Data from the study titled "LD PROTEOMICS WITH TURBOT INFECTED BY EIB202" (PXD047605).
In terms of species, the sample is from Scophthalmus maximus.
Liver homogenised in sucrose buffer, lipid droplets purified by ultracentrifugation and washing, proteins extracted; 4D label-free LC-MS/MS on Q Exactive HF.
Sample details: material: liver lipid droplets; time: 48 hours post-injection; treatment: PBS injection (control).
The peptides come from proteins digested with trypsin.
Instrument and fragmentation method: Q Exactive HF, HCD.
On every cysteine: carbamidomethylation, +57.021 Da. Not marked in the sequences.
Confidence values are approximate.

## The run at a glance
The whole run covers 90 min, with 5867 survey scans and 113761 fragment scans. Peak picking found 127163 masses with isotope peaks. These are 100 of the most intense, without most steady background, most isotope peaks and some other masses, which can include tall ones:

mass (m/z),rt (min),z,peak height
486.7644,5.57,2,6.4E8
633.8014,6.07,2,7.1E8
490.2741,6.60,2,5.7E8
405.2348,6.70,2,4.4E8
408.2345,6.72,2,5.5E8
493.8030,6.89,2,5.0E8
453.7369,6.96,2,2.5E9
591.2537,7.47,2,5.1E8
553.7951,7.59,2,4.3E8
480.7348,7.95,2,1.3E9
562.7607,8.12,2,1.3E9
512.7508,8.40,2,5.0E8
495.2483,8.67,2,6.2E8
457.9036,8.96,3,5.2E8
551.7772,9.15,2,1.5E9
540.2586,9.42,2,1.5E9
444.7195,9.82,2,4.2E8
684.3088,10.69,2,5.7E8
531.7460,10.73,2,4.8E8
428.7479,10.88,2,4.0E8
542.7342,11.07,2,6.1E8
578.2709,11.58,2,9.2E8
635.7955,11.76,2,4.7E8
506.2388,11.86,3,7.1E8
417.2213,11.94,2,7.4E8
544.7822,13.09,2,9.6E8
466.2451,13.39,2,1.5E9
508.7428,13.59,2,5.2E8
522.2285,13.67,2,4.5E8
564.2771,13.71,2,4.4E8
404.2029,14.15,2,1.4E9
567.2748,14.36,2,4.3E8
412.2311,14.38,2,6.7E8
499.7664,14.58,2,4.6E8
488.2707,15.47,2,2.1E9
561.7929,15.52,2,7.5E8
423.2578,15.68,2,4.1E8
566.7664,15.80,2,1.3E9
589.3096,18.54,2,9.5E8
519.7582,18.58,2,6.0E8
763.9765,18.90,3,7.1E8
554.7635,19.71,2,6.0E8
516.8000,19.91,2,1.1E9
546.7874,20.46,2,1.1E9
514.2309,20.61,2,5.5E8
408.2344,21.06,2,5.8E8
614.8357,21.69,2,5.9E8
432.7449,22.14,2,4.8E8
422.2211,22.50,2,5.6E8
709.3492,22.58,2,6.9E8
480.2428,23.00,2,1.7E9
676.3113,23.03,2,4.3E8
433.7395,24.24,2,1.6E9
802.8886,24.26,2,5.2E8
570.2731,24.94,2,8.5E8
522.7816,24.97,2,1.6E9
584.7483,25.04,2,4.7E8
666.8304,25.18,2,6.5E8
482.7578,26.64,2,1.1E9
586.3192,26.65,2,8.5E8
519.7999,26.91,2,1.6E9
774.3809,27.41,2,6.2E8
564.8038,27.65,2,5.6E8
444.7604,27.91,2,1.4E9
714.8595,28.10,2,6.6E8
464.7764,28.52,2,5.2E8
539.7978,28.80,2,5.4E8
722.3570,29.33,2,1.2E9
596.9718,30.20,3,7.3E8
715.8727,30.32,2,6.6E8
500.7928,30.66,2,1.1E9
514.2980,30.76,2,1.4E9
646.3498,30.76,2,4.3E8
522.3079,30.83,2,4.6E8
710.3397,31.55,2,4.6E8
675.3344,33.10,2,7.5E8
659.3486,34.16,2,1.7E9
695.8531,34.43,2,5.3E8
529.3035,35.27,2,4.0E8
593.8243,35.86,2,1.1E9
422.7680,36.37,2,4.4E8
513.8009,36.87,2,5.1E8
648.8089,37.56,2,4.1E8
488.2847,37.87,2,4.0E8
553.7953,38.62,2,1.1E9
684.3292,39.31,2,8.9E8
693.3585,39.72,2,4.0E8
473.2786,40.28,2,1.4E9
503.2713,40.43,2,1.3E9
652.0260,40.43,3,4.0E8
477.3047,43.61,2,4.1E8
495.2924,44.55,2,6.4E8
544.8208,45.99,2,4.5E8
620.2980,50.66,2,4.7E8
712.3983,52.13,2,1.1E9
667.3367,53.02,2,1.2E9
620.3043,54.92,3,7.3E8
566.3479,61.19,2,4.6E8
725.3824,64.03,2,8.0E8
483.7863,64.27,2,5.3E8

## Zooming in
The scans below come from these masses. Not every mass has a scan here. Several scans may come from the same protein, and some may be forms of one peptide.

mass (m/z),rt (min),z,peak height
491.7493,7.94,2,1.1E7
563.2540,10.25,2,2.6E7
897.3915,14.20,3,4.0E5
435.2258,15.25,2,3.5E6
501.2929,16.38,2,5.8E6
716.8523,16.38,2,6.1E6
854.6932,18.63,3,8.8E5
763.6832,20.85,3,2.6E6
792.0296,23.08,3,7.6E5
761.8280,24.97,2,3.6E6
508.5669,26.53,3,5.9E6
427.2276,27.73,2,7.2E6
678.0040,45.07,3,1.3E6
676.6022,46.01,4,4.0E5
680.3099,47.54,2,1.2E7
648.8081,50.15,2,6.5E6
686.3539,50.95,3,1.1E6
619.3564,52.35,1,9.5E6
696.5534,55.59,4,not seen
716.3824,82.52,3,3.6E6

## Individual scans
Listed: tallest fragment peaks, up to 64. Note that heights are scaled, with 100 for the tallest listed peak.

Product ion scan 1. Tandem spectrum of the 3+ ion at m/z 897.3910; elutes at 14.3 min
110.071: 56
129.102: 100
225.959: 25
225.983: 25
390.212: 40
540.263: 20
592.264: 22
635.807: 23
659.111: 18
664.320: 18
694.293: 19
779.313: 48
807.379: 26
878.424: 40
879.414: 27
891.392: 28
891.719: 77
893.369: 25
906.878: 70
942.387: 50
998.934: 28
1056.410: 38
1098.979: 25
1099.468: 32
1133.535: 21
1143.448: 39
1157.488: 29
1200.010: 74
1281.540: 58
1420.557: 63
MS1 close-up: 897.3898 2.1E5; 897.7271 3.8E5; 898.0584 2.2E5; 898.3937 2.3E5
Match: KYSDAEIAPSAHGGYSYGEDSDSGAR
How sure: very high, 99%
Annotated peaks: [(390.212, "y4"), (592.264, "y6"), (893.369, "y9"), (1056.410, "y10"), (1143.448, "y11"), (1420.557, "y14"), (779.313, "y15²⁺"), (906.878, "y18²⁺"), (942.387, "y19²⁺"), (998.934, "y20²⁺"), (1098.979, "y22²⁺"), (1200.010, "y24²⁺"), (1281.540, "y25²⁺"), (694.293, "b6"), (807.379, "b7"), (878.424, "b8"), (1133.535, "b11"), (635.807, "b12²⁺"), (664.320, "b13²⁺"), (891.392, "prec-H2O³⁺"), (891.719, "prec-NH3³⁺"), (110.071, "immonium H")]

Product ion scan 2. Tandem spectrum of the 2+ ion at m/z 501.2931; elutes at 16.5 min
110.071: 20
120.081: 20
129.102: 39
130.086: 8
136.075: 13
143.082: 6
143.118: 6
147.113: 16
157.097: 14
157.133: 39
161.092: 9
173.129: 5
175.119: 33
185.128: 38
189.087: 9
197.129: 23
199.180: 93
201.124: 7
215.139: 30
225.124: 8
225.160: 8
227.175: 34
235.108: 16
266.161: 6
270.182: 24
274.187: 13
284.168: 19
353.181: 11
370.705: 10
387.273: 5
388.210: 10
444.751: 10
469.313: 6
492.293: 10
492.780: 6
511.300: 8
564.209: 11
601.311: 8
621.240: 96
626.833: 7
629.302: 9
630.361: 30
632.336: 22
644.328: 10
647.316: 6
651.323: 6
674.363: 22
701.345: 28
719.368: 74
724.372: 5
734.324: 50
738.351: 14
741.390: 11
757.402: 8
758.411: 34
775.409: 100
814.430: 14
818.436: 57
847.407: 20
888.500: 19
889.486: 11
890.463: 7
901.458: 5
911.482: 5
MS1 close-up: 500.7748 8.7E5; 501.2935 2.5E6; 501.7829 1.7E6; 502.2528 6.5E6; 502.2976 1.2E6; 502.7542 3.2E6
Match: LLTYNLHK
How sure: high, 95%
Annotated peaks: [(147.113, "y1"), (511.300, "y4"), (674.363, "y5"), (775.409, "y6"), (388.210, "y6²⁺"), (888.500, "y7"), (444.751, "y7²⁺"), (227.175, "b2"), (129.102, "y1-H2O"), (130.086, "y1-NH3"), (266.161, "y2-H2O"), (757.402, "y6-H2O"), (199.180, "a2"), (492.293, "prec-H2O²⁺"), (492.780, "prec-NH3²⁺"), (110.071, "immonium H"), (136.075, "immonium Y")]
Looks chimeric with: GVLLGGCGDR, charge 2, m/z 502.25; its peaks: b2 157.097, y1 175.119, b3 270.182, y6 621.240, y7 734.324, y8 847.407

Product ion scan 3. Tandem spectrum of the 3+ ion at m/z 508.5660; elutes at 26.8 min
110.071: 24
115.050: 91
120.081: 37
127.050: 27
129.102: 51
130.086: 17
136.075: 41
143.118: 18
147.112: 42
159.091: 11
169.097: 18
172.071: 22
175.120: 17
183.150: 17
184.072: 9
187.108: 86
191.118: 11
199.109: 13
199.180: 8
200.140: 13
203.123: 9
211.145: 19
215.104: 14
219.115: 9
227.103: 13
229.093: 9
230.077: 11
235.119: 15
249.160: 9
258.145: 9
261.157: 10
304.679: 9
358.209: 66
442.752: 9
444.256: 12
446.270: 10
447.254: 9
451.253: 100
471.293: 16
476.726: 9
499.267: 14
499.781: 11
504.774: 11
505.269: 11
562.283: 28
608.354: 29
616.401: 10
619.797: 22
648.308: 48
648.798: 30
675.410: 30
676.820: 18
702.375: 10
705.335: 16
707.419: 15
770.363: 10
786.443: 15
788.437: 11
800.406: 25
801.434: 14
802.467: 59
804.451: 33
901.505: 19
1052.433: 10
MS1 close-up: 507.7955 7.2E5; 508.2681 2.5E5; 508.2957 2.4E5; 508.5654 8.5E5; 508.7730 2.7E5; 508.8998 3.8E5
Match: GGGGGDDDWVHLPNK
How sure: very high, 99%
Annotated peaks: [(147.112, "y1"), (261.157, "y2"), (358.209, "y3"), (471.293, "y4"), (608.354, "y5"), (304.679, "y5²⁺"), (707.419, "y6"), (447.254, "y7²⁺"), (504.774, "y8²⁺"), (562.283, "y9²⁺"), (619.797, "y10²⁺"), (648.308, "y11²⁺"), (676.820, "y12²⁺"), (705.335, "y13²⁺"), (115.050, "b2"), (172.071, "b3"), (229.093, "b4"), (129.102, "y1-H2O"), (130.086, "y1-NH3"), (230.077, "int GGD"), (110.071, "immonium H"), (159.091, "immonium W")]

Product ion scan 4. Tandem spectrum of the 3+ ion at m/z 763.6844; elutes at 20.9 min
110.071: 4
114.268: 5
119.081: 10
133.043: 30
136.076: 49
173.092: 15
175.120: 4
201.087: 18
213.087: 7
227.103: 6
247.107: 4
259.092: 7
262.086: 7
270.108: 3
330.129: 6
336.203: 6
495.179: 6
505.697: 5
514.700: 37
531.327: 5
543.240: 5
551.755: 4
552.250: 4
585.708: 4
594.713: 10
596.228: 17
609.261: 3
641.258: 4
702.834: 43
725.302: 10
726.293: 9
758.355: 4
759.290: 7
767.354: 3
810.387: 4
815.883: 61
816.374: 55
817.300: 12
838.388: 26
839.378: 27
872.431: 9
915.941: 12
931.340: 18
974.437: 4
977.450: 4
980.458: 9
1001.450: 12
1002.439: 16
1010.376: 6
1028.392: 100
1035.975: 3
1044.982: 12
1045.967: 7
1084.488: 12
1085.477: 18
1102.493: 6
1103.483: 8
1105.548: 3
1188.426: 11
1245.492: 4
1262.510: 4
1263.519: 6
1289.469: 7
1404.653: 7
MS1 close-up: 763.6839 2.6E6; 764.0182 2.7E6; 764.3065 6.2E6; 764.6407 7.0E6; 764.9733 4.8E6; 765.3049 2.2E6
Match: AEEESLPEPSDKDESDAATLR
How sure: very high, 99%
Annotated peaks: [(175.120, "y1"), (531.327, "y5"), (977.450, "y9"), (1105.548, "y10"), (1404.653, "y13"), (702.834, "y13²⁺"), (767.354, "y14²⁺"), (815.883, "y15²⁺"), (872.431, "y16²⁺"), (915.941, "y17²⁺"), (980.458, "y18²⁺"), (1044.982, "y19²⁺"), (201.087, "b2"), (330.129, "b3"), (758.355, "y14-H2O²⁺"), (1035.975, "y19-H2O²⁺"), (173.092, "a2"), (543.240, "int PSDKD")]

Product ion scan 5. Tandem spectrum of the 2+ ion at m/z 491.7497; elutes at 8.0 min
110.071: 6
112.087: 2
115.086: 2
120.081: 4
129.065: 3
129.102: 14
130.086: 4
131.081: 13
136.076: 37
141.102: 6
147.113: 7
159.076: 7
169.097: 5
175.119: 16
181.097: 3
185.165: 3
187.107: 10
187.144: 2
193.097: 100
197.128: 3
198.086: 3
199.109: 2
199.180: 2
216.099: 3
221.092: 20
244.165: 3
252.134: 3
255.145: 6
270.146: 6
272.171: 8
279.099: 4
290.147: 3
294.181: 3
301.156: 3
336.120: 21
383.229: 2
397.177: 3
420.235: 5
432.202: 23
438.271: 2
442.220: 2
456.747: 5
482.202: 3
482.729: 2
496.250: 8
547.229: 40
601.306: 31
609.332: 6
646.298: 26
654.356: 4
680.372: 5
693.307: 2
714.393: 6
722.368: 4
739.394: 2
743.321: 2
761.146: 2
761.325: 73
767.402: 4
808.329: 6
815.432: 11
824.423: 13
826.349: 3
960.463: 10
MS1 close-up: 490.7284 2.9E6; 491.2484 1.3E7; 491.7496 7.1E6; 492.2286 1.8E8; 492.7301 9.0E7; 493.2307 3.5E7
Match: SAGSAIYASR
How sure: very high, 99%
Annotated peaks: [(175.119, "y1"), (496.250, "y4"), (609.332, "y5"), (680.372, "y6"), (767.402, "y7"), (824.423, "y8"), (159.076, "b2"), (216.099, "b3"), (198.086, "b3-H2O"), (131.081, "a2"), (112.087, "immonium R-NH3"), (136.076, "immonium Y")]
Looks chimeric with: GYDVDCPR, charge 2, m/z 491.21; its peaks: b2 221.092, y2 272.171, b3 336.120, y3 432.202, y4 547.229, y5 646.298, y6 761.325

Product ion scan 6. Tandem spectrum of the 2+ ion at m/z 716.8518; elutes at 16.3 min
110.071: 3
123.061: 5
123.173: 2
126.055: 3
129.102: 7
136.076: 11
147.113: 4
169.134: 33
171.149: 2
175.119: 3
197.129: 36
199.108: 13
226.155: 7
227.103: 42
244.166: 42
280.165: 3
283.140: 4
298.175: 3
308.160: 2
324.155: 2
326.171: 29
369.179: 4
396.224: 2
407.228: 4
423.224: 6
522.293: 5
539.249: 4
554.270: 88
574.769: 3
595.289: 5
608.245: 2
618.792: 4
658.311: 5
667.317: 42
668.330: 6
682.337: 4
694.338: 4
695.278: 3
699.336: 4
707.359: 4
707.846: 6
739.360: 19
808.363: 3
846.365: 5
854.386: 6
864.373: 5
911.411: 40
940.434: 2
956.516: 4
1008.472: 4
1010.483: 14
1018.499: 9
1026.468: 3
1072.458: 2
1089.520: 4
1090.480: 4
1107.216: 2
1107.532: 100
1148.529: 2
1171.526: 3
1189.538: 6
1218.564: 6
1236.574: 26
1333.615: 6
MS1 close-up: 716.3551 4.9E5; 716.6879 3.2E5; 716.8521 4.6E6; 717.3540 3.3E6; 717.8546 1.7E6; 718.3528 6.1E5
Match: VPEPVGDGSSTYPK
How sure: very high, 99%
Annotated peaks: [(147.113, "y1"), (244.166, "y2"), (407.228, "y3"), (682.337, "y6"), (739.360, "y7"), (854.386, "y8"), (911.411, "y9"), (1010.483, "y10"), (1107.532, "y11"), (554.270, "y11²⁺"), (1236.574, "y12"), (618.792, "y12²⁺"), (667.317, "y13²⁺"), (197.129, "b2"), (326.171, "b3"), (423.224, "b4"), (522.293, "b5"), (694.338, "b7"), (1026.468, "b11"), (1189.538, "b12"), (129.102, "y1-H2O"), (226.155, "y2-H2O"), (1089.520, "y11-H2O"), (1218.564, "y12-H2O"), (658.311, "y13-H2O²⁺"), (308.160, "b3-H2O"), (1008.472, "b11-H2O"), (1171.526, "b12-H2O"), (169.134, "a2"), (298.175, "a3"), (707.846, "prec-H2O²⁺"), (199.108, "int PE-CO"), (227.103, "int PE"), (324.155, "int PEP"), (369.179, "int PVGD"), (136.076, "immonium Y")]

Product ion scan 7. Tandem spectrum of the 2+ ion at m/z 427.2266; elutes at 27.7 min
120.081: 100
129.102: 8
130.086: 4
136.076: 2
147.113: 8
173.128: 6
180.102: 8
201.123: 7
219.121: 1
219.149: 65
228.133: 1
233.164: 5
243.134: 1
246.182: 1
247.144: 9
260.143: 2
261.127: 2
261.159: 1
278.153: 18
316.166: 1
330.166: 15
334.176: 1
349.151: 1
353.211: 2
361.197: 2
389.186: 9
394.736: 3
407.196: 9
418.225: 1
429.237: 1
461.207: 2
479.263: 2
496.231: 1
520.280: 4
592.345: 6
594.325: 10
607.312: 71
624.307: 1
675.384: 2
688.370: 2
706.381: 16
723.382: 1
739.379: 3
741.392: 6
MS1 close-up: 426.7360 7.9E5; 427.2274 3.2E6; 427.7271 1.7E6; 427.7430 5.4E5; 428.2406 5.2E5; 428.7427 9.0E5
Match: FVSIEMK
How sure: very high, 99%
Annotated peaks: [(147.113, "y1"), (278.153, "y2"), (407.196, "y3"), (520.280, "y4"), (607.312, "y5"), (706.381, "y6"), (247.144, "b2"), (334.176, "b3"), (129.102, "y1-H2O"), (130.086, "y1-NH3"), (260.143, "y2-H2O"), (261.127, "y2-NH3"), (389.186, "y3-H2O"), (688.370, "y6-H2O"), (316.166, "b3-H2O"), (219.149, "a2"), (418.225, "prec-H2O²⁺"), (173.128, "int SI-CO"), (201.123, "int SI"), (243.134, "int IE"), (330.166, "int SIE"), (429.237, "int VSIE"), (461.207, "int SIEM"), (120.081, "immonium F")]

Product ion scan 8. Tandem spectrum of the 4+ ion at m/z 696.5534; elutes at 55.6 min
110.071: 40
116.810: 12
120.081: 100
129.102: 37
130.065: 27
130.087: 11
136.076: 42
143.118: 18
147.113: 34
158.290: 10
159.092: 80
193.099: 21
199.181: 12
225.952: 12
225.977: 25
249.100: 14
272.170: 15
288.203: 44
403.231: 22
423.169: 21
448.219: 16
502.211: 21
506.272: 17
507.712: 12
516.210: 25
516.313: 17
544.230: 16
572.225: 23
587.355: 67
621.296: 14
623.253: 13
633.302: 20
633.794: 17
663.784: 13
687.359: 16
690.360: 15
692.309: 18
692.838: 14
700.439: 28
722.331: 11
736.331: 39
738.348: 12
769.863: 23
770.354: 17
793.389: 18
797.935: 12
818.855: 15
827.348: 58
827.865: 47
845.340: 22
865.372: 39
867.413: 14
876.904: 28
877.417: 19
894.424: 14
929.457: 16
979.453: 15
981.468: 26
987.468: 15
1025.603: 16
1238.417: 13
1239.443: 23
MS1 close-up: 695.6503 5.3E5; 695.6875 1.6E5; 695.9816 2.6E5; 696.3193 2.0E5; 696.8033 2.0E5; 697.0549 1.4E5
Match: not identified

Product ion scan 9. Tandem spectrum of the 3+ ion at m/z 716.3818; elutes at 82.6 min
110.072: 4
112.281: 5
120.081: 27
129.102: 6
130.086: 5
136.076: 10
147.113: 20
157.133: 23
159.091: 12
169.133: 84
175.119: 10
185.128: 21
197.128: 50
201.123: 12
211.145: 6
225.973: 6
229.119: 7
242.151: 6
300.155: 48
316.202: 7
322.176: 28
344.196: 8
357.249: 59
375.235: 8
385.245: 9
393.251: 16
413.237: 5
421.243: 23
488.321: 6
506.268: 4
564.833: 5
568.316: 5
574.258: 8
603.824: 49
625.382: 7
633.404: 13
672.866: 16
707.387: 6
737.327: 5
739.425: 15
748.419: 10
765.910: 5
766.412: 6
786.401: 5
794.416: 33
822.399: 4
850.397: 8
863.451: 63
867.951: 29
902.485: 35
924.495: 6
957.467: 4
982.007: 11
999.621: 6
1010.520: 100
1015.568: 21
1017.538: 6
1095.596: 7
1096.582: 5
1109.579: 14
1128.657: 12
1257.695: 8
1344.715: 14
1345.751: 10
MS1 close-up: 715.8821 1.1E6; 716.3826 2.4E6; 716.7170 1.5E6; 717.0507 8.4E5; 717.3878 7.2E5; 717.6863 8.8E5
Match: LADLFGWSELIYNHLTVR
How sure: very high, 99%
Annotated peaks: [(175.119, "y1"), (375.235, "y3"), (488.321, "y4"), (625.382, "y5"), (739.425, "y6"), (902.485, "y7"), (1015.568, "y8"), (1128.657, "y9"), (564.833, "y9²⁺"), (1257.695, "y10"), (1344.715, "y11"), (672.866, "y11²⁺"), (765.910, "y12²⁺"), (794.416, "y13²⁺"), (867.951, "y14²⁺"), (924.495, "y15²⁺"), (982.007, "y16²⁺"), (1017.538, "y17²⁺"), (185.128, "b2"), (300.155, "b3"), (413.237, "b4"), (157.133, "a2"), (385.245, "a4"), (110.072, "immonium H"), (120.081, "immonium F"), (136.076, "immonium Y"), (159.091, "immonium W"), (766.412, "y12²⁺ isotope")]

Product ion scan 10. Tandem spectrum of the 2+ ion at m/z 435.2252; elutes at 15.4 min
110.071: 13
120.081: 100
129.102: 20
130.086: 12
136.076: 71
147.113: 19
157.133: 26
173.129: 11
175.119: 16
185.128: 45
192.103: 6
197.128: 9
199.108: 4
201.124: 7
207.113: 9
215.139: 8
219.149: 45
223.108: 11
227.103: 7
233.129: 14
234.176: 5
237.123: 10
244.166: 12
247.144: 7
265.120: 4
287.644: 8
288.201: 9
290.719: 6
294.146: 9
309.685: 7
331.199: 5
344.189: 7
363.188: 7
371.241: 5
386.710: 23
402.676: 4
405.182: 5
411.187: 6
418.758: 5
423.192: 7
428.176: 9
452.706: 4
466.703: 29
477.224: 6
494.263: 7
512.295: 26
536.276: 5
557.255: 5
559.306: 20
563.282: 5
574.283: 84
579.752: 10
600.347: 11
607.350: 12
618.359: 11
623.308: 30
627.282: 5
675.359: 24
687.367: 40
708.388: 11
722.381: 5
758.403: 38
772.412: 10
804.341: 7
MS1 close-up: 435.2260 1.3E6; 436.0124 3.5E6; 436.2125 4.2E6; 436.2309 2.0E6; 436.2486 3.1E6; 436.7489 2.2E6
Compared with scan 7, this peptide measures about 16.00 Da heavier. Recurring here: that scan's b2 and y1. Shifted by that mass: scan 7's y2 to 294.146, y3 to 423.192, y4 to 536.276, y5 to 623.308, y6 to 722.381.
Match: FVSIEM(+15.99)K
How sure: very high, 99%
Annotated peaks: [(147.113, "y1"), (294.146, "y2"), (423.192, "y3"), (536.276, "y4"), (623.308, "y5"), (722.381, "y6"), (247.144, "b2"), (129.102, "y1-H2O"), (130.086, "y1-NH3"), (405.182, "y3-H2O"), (559.306, "y5-CH4SO"), (219.149, "a2"), (120.081, "immonium F")]
Looks chimeric with: GQQHSHEQPEFVPYSHLR, charge 5, m/z 436.01; its peaks: y1 175.119, y2 288.201, y4 512.295, y5 675.359, y6 772.412, b7 804.341

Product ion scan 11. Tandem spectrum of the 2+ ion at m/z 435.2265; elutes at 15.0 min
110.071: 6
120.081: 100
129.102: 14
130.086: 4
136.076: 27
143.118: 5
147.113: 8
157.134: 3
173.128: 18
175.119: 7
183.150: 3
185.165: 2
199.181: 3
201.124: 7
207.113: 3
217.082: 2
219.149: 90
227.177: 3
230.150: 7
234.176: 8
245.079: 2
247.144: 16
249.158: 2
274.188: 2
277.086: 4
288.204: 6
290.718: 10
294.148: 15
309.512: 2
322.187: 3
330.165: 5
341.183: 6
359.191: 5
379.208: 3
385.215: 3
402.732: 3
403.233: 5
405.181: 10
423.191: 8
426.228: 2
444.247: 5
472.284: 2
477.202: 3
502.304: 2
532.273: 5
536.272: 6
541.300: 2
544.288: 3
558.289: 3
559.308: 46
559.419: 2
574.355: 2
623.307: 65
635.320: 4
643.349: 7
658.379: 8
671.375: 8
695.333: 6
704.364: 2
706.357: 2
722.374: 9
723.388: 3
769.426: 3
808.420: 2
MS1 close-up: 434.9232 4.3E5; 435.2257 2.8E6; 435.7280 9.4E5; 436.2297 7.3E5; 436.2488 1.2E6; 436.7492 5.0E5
The same precursor as scan 10 and at about the same time. Recurring here: scan 10's b2, y1, y2, y3, y4, y5 and y6.
Match: FVSIEM(+15.99)K
How sure: very high, 99%
Annotated peaks: [(147.113, "y1"), (294.148, "y2"), (423.191, "y3"), (536.272, "y4"), (623.307, "y5"), (722.374, "y6"), (247.144, "b2"), (129.102, "y1-H2O"), (130.086, "y1-NH3"), (230.150, "y2-CH4SO"), (359.191, "y3-CH4SO"), (405.181, "y3-H2O"), (559.308, "y5-CH4SO"), (658.379, "y6-CH4SO"), (704.364, "y6-H2O"), (558.289, "b5-H2O"), (219.149, "a2"), (173.128, "int SI-CO"), (201.124, "int SI"), (277.086, "int EM(+15.99)"), (330.165, "int SIE"), (477.202, "int SIEM(+15.99)"), (120.081, "immonium F")]
Looks chimeric with: RKPILYEDLR, charge 3, m/z 434.92; its peaks: y1 175.119, y2 288.204, y3 403.233, y4 532.273, y5 695.333, y6 808.420

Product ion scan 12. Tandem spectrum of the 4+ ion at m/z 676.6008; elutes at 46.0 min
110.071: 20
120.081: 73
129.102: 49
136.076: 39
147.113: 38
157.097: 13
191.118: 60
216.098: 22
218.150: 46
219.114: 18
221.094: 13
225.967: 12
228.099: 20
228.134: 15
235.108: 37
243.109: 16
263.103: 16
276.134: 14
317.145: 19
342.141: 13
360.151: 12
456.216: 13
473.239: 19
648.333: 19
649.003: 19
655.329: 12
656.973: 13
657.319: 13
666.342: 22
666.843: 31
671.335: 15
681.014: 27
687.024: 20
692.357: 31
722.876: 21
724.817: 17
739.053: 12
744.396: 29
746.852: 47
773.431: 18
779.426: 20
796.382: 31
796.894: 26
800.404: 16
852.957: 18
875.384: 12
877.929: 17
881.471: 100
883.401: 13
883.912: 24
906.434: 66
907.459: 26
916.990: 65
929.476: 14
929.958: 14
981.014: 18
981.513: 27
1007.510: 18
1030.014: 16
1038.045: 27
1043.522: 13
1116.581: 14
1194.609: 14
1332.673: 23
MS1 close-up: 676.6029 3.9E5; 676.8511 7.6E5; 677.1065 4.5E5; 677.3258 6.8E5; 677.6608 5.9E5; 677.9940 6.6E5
Match: GSTNLGVNQAGFILHSSIYASRPDAK
How sure: very high, 99%
Annotated peaks: [(147.113, "y1"), (218.150, "y2"), (744.396, "y7"), (907.459, "y8"), (1194.609, "y11"), (666.342, "y12²⁺"), (722.876, "y13²⁺"), (779.426, "y14²⁺"), (852.957, "y15²⁺"), (881.471, "y16²⁺"), (916.990, "y17²⁺"), (981.014, "y18²⁺"), (1038.045, "y19²⁺"), (692.357, "y19³⁺"), (360.151, "b4"), (473.239, "b5"), (129.102, "y1-H2O"), (228.099, "b3-H2O"), (342.141, "b4-H2O"), (456.216, "b5-NH3"), (1007.510, "b20-NH3²⁺"), (157.097, "int GV"), (216.098, "int TN"), (228.134, "int NL"), (235.108, "int YA"), (243.109, "int NQ"), (276.134, "int AGF"), (110.071, "immonium H"), (120.081, "immonium F"), (136.076, "immonium Y"), (666.843, "y12²⁺ isotope"), (981.513, "y18²⁺ isotope")]

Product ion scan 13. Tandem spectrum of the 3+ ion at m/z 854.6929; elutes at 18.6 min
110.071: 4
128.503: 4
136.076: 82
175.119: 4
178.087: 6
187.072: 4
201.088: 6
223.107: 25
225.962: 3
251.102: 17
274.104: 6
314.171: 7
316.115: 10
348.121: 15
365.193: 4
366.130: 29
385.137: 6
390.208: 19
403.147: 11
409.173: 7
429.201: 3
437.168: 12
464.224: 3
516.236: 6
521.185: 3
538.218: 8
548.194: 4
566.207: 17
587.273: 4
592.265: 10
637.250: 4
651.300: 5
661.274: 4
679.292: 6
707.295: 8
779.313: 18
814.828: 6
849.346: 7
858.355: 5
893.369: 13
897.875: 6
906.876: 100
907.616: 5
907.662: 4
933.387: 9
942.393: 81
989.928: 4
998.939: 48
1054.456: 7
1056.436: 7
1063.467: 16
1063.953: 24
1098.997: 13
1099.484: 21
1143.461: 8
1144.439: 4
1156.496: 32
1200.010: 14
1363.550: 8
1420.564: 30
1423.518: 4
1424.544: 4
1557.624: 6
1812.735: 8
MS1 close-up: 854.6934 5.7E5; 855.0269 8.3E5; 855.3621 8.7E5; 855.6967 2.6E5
Compared with scan 1, this peptide measures about 128.09 Da lighter. Shared peaks include that scan's y9, y11, y14, y15²⁺, y18²⁺, y19²⁺, y20²⁺ and y24²⁺. Moved by the same mass: scan 1's b6 to 566.207 (b5 here), b7 to 679.292 (b6 here).
Match: YSDAEIAPSAHGGYSYGEDSDSGAR
How sure: very high, 99%
Annotated peaks: [(175.119, "y1"), (390.208, "y4"), (592.265, "y6"), (707.295, "y7"), (893.369, "y9"), (1056.436, "y10"), (1143.461, "y11"), (1363.550, "y13"), (1420.564, "y14"), (1557.624, "y15"), (779.313, "y15²⁺"), (814.828, "y16²⁺"), (858.355, "y17²⁺"), (1812.735, "y18"), (906.876, "y18²⁺"), (942.393, "y19²⁺"), (998.939, "y20²⁺"), (1063.467, "y21²⁺"), (1156.496, "y23²⁺"), (1200.010, "y24²⁺"), (251.102, "b2"), (366.130, "b3"), (437.168, "b4"), (566.207, "b5"), (679.292, "b6"), (849.346, "y17-H2O²⁺"), (897.875, "y18-H2O²⁺"), (933.387, "y19-H2O²⁺"), (989.928, "y20-H2O²⁺"), (1054.456, "y21-H2O²⁺"), (348.121, "b3-H2O"), (548.194, "b5-H2O"), (661.274, "b6-H2O"), (223.107, "a2"), (409.173, "a4"), (538.218, "a5"), (651.300, "a6"), (187.072, "int DA"), (201.088, "int AE"), (274.104, "int SDA"), (314.171, "int AEI"), (316.115, "int DAE"), (403.147, "int SDAE"), (429.201, "int DAEI"), (110.071, "immonium H"), (136.076, "immonium Y")]

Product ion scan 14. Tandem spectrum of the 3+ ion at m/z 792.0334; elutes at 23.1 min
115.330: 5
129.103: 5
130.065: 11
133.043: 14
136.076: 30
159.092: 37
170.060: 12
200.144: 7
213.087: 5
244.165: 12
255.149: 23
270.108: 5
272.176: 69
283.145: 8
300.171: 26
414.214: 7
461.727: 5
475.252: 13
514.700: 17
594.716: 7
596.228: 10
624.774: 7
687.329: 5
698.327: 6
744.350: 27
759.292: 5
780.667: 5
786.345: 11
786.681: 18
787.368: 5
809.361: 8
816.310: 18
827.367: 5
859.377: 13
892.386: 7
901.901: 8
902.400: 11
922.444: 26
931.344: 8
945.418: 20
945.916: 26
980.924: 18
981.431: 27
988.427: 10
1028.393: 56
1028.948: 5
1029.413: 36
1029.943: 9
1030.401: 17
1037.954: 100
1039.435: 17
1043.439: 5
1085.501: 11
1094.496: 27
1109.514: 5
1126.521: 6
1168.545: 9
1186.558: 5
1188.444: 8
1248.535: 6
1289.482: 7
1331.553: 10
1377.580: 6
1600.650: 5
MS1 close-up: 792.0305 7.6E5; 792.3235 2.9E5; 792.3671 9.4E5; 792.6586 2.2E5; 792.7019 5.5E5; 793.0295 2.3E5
Match: WLNASGRPDEPYEDGPDGSSPK
How sure: high, 90%
Annotated peaks: [(244.165, "y2"), (475.252, "y5"), (687.329, "y7"), (744.350, "y8"), (859.377, "y9"), (988.427, "y10"), (1248.535, "y12"), (624.774, "y12²⁺"), (1377.580, "y13"), (901.901, "y17²⁺"), (945.418, "y18²⁺"), (980.924, "y19²⁺"), (1037.954, "y20²⁺"), (1094.496, "y21²⁺"), (300.171, "b2"), (414.214, "b3"), (1126.521, "b10"), (129.103, "y1-H2O"), (1028.948, "y20-H2O²⁺"), (1085.501, "y21-H2O²⁺"), (1109.514, "b10-NH3"), (272.176, "a2"), (786.345, "prec-NH3³⁺"), (213.087, "int PD"), (270.108, "int DGP"), (136.076, "immonium Y"), (159.092, "immonium W"), (786.681, "prec-NH3³⁺ isotope"), (902.400, "y17²⁺ isotope"), (945.916, "y18²⁺ isotope"), (981.431, "y19²⁺ isotope")]

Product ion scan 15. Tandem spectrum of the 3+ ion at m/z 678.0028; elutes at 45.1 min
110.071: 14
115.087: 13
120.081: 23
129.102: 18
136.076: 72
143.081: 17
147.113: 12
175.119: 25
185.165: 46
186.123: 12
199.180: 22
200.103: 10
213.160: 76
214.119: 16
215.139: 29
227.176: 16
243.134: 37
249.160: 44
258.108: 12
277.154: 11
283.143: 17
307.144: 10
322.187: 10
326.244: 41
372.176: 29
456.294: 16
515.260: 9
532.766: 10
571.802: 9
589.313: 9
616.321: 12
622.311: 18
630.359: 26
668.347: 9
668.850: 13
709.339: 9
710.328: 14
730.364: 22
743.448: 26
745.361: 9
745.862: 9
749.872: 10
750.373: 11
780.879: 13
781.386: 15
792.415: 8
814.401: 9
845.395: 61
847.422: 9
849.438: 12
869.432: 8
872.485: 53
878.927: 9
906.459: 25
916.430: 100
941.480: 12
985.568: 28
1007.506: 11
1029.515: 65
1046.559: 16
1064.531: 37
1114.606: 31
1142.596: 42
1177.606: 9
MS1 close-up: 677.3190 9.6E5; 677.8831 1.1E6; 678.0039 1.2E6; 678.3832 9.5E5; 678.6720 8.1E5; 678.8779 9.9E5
Match: YLQEYSALGTGGGIYHFR
How sure: very high, 99%
Annotated peaks: [(175.119, "y1"), (322.187, "y2"), (622.311, "y4"), (792.415, "y6"), (849.438, "y7"), (906.459, "y8"), (1007.506, "y9"), (1064.531, "y10"), (532.766, "y10²⁺"), (1177.606, "y11"), (589.313, "y11²⁺"), (668.347, "y13²⁺"), (749.872, "y14²⁺"), (814.401, "y15²⁺"), (277.154, "b2"), (616.321, "y12-NH3²⁺"), (869.432, "y16-H2O²⁺"), (249.160, "a2"), (110.071, "immonium H"), (120.081, "immonium F"), (136.076, "immonium Y"), (668.850, "y13²⁺ isotope"), (750.373, "y14²⁺ isotope")]
Looks chimeric with: LEEIEIEVVQR, charge 2, m/z 678.87; its peaks: b2 243.134, b3 372.176, y5 630.359, y7 872.485, y8 985.568, y9 1114.606

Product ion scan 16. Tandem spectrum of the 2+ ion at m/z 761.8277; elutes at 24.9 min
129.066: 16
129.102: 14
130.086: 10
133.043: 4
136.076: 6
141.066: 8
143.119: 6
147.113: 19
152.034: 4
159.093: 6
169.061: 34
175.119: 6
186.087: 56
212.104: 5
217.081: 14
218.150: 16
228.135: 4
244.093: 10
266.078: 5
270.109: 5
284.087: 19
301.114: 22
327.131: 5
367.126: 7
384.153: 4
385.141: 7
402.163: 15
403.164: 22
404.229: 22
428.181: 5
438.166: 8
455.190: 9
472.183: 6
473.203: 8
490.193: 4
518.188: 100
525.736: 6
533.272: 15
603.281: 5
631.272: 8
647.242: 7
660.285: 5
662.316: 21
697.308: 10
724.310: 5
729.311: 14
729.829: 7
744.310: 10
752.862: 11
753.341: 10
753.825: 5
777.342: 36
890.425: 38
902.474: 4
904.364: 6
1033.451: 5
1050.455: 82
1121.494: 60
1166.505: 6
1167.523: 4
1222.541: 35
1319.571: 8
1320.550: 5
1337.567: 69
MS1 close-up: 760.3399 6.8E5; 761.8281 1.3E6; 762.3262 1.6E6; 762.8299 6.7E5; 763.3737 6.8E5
Match: GQDTACLDEEWAK
How sure: very high, 99%
Annotated peaks: [(147.113, "y1"), (218.150, "y2"), (404.229, "y3"), (533.272, "y4"), (662.316, "y5"), (777.342, "y6"), (890.425, "y7"), (1050.455, "y8"), (525.736, "y8²⁺"), (1121.494, "y9"), (1222.541, "y10"), (1337.567, "y11"), (186.087, "b2"), (301.114, "b3"), (402.163, "b4"), (473.203, "b5"), (129.102, "y1-H2O"), (130.086, "y1-NH3"), (1320.550, "y11-NH3"), (660.285, "y11-H2O²⁺"), (724.310, "y12-H2O²⁺"), (169.061, "b2-NH3"), (284.087, "b3-NH3"), (384.153, "b4-H2O"), (455.190, "b5-H2O"), (217.081, "int DT"), (244.093, "int QD"), (518.188, "int CLDE"), (133.043, "immonium C(cam)"), (159.093, "immonium W")]

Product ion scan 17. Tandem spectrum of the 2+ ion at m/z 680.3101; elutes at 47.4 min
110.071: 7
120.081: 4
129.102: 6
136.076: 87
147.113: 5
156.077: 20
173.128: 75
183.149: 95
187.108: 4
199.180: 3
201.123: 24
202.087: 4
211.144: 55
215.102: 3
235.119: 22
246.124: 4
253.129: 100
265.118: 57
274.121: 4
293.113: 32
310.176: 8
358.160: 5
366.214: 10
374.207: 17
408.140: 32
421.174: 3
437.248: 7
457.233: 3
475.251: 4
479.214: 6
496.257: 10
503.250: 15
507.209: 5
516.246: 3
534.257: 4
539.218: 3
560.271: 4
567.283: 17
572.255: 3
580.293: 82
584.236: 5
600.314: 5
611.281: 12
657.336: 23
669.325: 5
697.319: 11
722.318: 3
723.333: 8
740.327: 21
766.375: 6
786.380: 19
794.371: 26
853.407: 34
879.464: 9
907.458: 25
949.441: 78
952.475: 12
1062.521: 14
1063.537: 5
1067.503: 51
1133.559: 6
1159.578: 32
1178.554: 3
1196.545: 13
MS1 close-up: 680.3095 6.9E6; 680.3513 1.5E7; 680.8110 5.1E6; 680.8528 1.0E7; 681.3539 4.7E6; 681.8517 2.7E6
Match: YEDVIEDWYK
How sure: very high, 99%
Annotated peaks: [(147.113, "y1"), (310.176, "y2"), (496.257, "y3"), (611.281, "y4"), (740.327, "y5"), (853.407, "y6"), (952.475, "y7"), (1067.503, "y8"), (534.257, "y8²⁺"), (1196.545, "y9"), (293.113, "b2"), (408.140, "b3"), (507.209, "b4"), (129.102, "y1-H2O"), (722.318, "y5-H2O"), (265.118, "a2"), (479.214, "a4"), (358.160, "int IED"), (136.076, "immonium Y")]

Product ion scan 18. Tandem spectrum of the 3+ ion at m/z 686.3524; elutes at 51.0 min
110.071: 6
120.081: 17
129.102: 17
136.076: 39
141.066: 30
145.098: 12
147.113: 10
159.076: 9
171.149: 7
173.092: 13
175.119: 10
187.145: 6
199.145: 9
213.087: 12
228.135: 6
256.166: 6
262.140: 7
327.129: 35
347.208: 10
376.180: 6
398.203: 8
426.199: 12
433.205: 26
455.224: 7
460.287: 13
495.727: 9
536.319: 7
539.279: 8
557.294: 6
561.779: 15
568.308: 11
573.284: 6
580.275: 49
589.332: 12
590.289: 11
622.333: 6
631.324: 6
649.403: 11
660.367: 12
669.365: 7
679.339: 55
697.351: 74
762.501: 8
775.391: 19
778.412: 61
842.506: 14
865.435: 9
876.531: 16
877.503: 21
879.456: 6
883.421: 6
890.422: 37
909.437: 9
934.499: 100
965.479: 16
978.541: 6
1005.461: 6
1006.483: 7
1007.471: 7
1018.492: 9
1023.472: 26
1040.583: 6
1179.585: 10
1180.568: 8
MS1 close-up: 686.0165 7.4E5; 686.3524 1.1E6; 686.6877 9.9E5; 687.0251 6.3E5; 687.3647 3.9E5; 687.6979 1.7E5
Match: no reliable match
Several fragments fit a peptide of similar m/z: TAIIHLINYQDDAELATR, charge 3, m/z 686.35; its peaks: b2 173.092, y1 175.119, y4 460.287, b5 536.319, y5 589.332, b6 649.403, y6 660.367, y7 775.391, b8 876.531, y8 890.422

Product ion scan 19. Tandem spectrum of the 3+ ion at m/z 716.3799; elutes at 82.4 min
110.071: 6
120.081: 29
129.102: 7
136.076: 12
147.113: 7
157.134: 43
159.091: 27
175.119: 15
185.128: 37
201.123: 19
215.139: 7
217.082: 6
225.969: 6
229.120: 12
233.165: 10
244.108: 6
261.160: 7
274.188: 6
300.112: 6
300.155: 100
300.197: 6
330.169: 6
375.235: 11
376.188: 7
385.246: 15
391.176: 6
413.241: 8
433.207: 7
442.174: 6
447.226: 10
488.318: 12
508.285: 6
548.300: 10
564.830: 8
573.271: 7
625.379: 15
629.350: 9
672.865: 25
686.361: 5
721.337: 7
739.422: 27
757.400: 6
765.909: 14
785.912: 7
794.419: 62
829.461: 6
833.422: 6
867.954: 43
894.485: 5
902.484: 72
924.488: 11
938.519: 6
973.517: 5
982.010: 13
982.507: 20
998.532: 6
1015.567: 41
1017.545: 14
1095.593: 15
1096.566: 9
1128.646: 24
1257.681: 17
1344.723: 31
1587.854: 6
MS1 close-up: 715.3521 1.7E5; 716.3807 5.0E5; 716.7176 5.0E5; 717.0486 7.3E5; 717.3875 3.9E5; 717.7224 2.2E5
The same precursor as scan 9 and at about the same time. Recurring here: that scan's y10, y11, y11²⁺, y12²⁺, y13²⁺, y14²⁺, y15²⁺ and y16²⁺.
Match: LADLFGWSELIYNHLTVR
How sure: very high, 99%
Annotated peaks: [(175.119, "y1"), (274.188, "y2"), (375.235, "y3"), (488.318, "y4"), (625.379, "y5"), (739.422, "y6"), (902.484, "y7"), (1015.567, "y8"), (508.285, "y8²⁺"), (1128.646, "y9"), (564.830, "y9²⁺"), (1257.681, "y10"), (629.350, "y10²⁺"), (1344.723, "y11"), (672.865, "y11²⁺"), (765.909, "y12²⁺"), (794.419, "y13²⁺"), (867.954, "y14²⁺"), (924.488, "y15²⁺"), (982.010, "y16²⁺"), (185.128, "b2"), (300.155, "b3"), (413.241, "b4"), (998.532, "y8-NH3"), (757.400, "y12-NH3²⁺"), (785.912, "y13-NH3²⁺"), (157.134, "a2"), (385.246, "a4"), (201.123, "int TV"), (215.139, "int LT"), (217.082, "int SE"), (229.120, "int DL"), (233.165, "int LF-CO"), (244.108, "int GW"), (261.160, "int LF"), (330.169, "int SEL"), (376.188, "int DLF"), (391.176, "int FGW"), (433.207, "int DLFG"), (447.226, "int ADLF"), (110.071, "immonium H"), (120.081, "immonium F"), (136.076, "immonium Y"), (159.091, "immonium W"), (982.507, "y16²⁺ isotope")]

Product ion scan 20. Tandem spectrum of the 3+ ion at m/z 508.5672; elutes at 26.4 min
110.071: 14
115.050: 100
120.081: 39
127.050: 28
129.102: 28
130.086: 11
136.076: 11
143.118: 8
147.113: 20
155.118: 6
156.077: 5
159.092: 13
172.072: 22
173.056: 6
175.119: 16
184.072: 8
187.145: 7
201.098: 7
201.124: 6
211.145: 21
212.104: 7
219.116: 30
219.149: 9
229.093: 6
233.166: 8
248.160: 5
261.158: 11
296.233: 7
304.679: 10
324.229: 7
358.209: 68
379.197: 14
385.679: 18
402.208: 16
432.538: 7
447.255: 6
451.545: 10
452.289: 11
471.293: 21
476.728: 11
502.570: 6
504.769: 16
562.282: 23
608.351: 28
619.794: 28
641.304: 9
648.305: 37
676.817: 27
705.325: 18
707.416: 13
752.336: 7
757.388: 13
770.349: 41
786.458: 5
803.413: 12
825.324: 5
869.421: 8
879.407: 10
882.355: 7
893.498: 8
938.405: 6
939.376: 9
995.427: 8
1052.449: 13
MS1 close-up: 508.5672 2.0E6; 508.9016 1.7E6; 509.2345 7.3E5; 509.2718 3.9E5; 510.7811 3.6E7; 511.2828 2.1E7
The same precursor as scan 3 and at about the same time. Shared peaks include that scan's y6, y7²⁺, y8²⁺, y9²⁺, y10²⁺, y11²⁺, y12²⁺ and y13²⁺.
Match: GGGGGDDDWVHLPNK
How sure: very high, 99%
Annotated peaks: [(147.113, "y1"), (261.158, "y2"), (358.209, "y3"), (471.293, "y4"), (608.351, "y5"), (304.679, "y5²⁺"), (707.416, "y6"), (893.498, "y7"), (447.255, "y7²⁺"), (504.769, "y8²⁺"), (562.282, "y9²⁺"), (619.794, "y10²⁺"), (648.305, "y11²⁺"), (676.817, "y12²⁺"), (451.545, "y12³⁺"), (705.325, "y13²⁺"), (115.050, "b2"), (172.072, "b3"), (229.093, "b4"), (129.102, "y1-H2O"), (130.086, "y1-NH3"), (201.098, "a4"), (502.570, "prec-H2O³⁺"), (173.056, "int GD"), (211.145, "int LP"), (212.104, "int PN"), (110.071, "immonium H"), (159.092, "immonium W")]

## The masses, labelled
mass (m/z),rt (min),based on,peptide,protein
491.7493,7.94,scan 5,SAGSAIYASR,GMPPA
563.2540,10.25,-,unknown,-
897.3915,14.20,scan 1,KYSDAEIAPSAHGGYSYGEDSDSGAR,Alpha-adducin (A0A6A4SGD7)
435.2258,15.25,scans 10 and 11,FVSIEM(+15.99)K,cnpy3
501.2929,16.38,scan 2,LLTYNLHK,cnpy3
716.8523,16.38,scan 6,VPEPVGDGSSTYPK,Alpha-adducin (A0A6A4SGD7)
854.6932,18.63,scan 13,YSDAEIAPSAHGGYSYGEDSDSGAR,Alpha-adducin (A0A6A4SGD7)
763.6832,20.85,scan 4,AEEESLPEPSDKDESDAATLR,Alpha-adducin (A0A6A4SGD7)
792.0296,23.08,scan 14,WLNASGRPDEPYEDGPDGSSPK,Alpha-adducin (A0A6A4SGD7)
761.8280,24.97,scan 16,GQDTACLDEEWAK,cnpy3
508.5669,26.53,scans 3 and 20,GGGGGDDDWVHLPNK,cnpy3
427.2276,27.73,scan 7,FVSIEMK,cnpy3
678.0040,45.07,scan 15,YLQEYSALGTGGGIYHFR,GMPPA
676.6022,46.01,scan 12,GSTNLGVNQAGFILHSSIYASRPDAK,Alpha-adducin (A0A6A4SGD7)
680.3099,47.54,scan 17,YEDVIEDWYK,cnpy3
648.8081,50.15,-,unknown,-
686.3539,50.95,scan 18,unknown,-
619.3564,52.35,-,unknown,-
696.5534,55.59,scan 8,unknown,-
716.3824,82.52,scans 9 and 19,LADLFGWSELIYNHLTVR,Alpha-adducin (A0A6A4SGD7)

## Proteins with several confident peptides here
- Scans 1, 4, 6, 9, 12, 13, 14 and 19: 7 peptides of Alpha-adducin (F2P81_016114, A0A6A4SGD7). These scans cover residues 391-408, 446-471, 591-604, 641-666, 683-704 and 851-871 of its 952 residues.
- Scans 2, 3, 7, 10, 11, 16, 17 and 20: 5 peptides of Protein canopy homolog 3 (cnpy3, A0A8D3E9T1). These scans cover residues 41-55, 61-67, 115-122, 181-190 and 209-221 of its 301 residues.
- Scans 5 and 15: 2 peptides of GDP-mannose pyrophosphorylase Aa (GMPPA, A0A8D3BMQ8). These scans cover residues 82-99 and 252-261 of its 562 residues.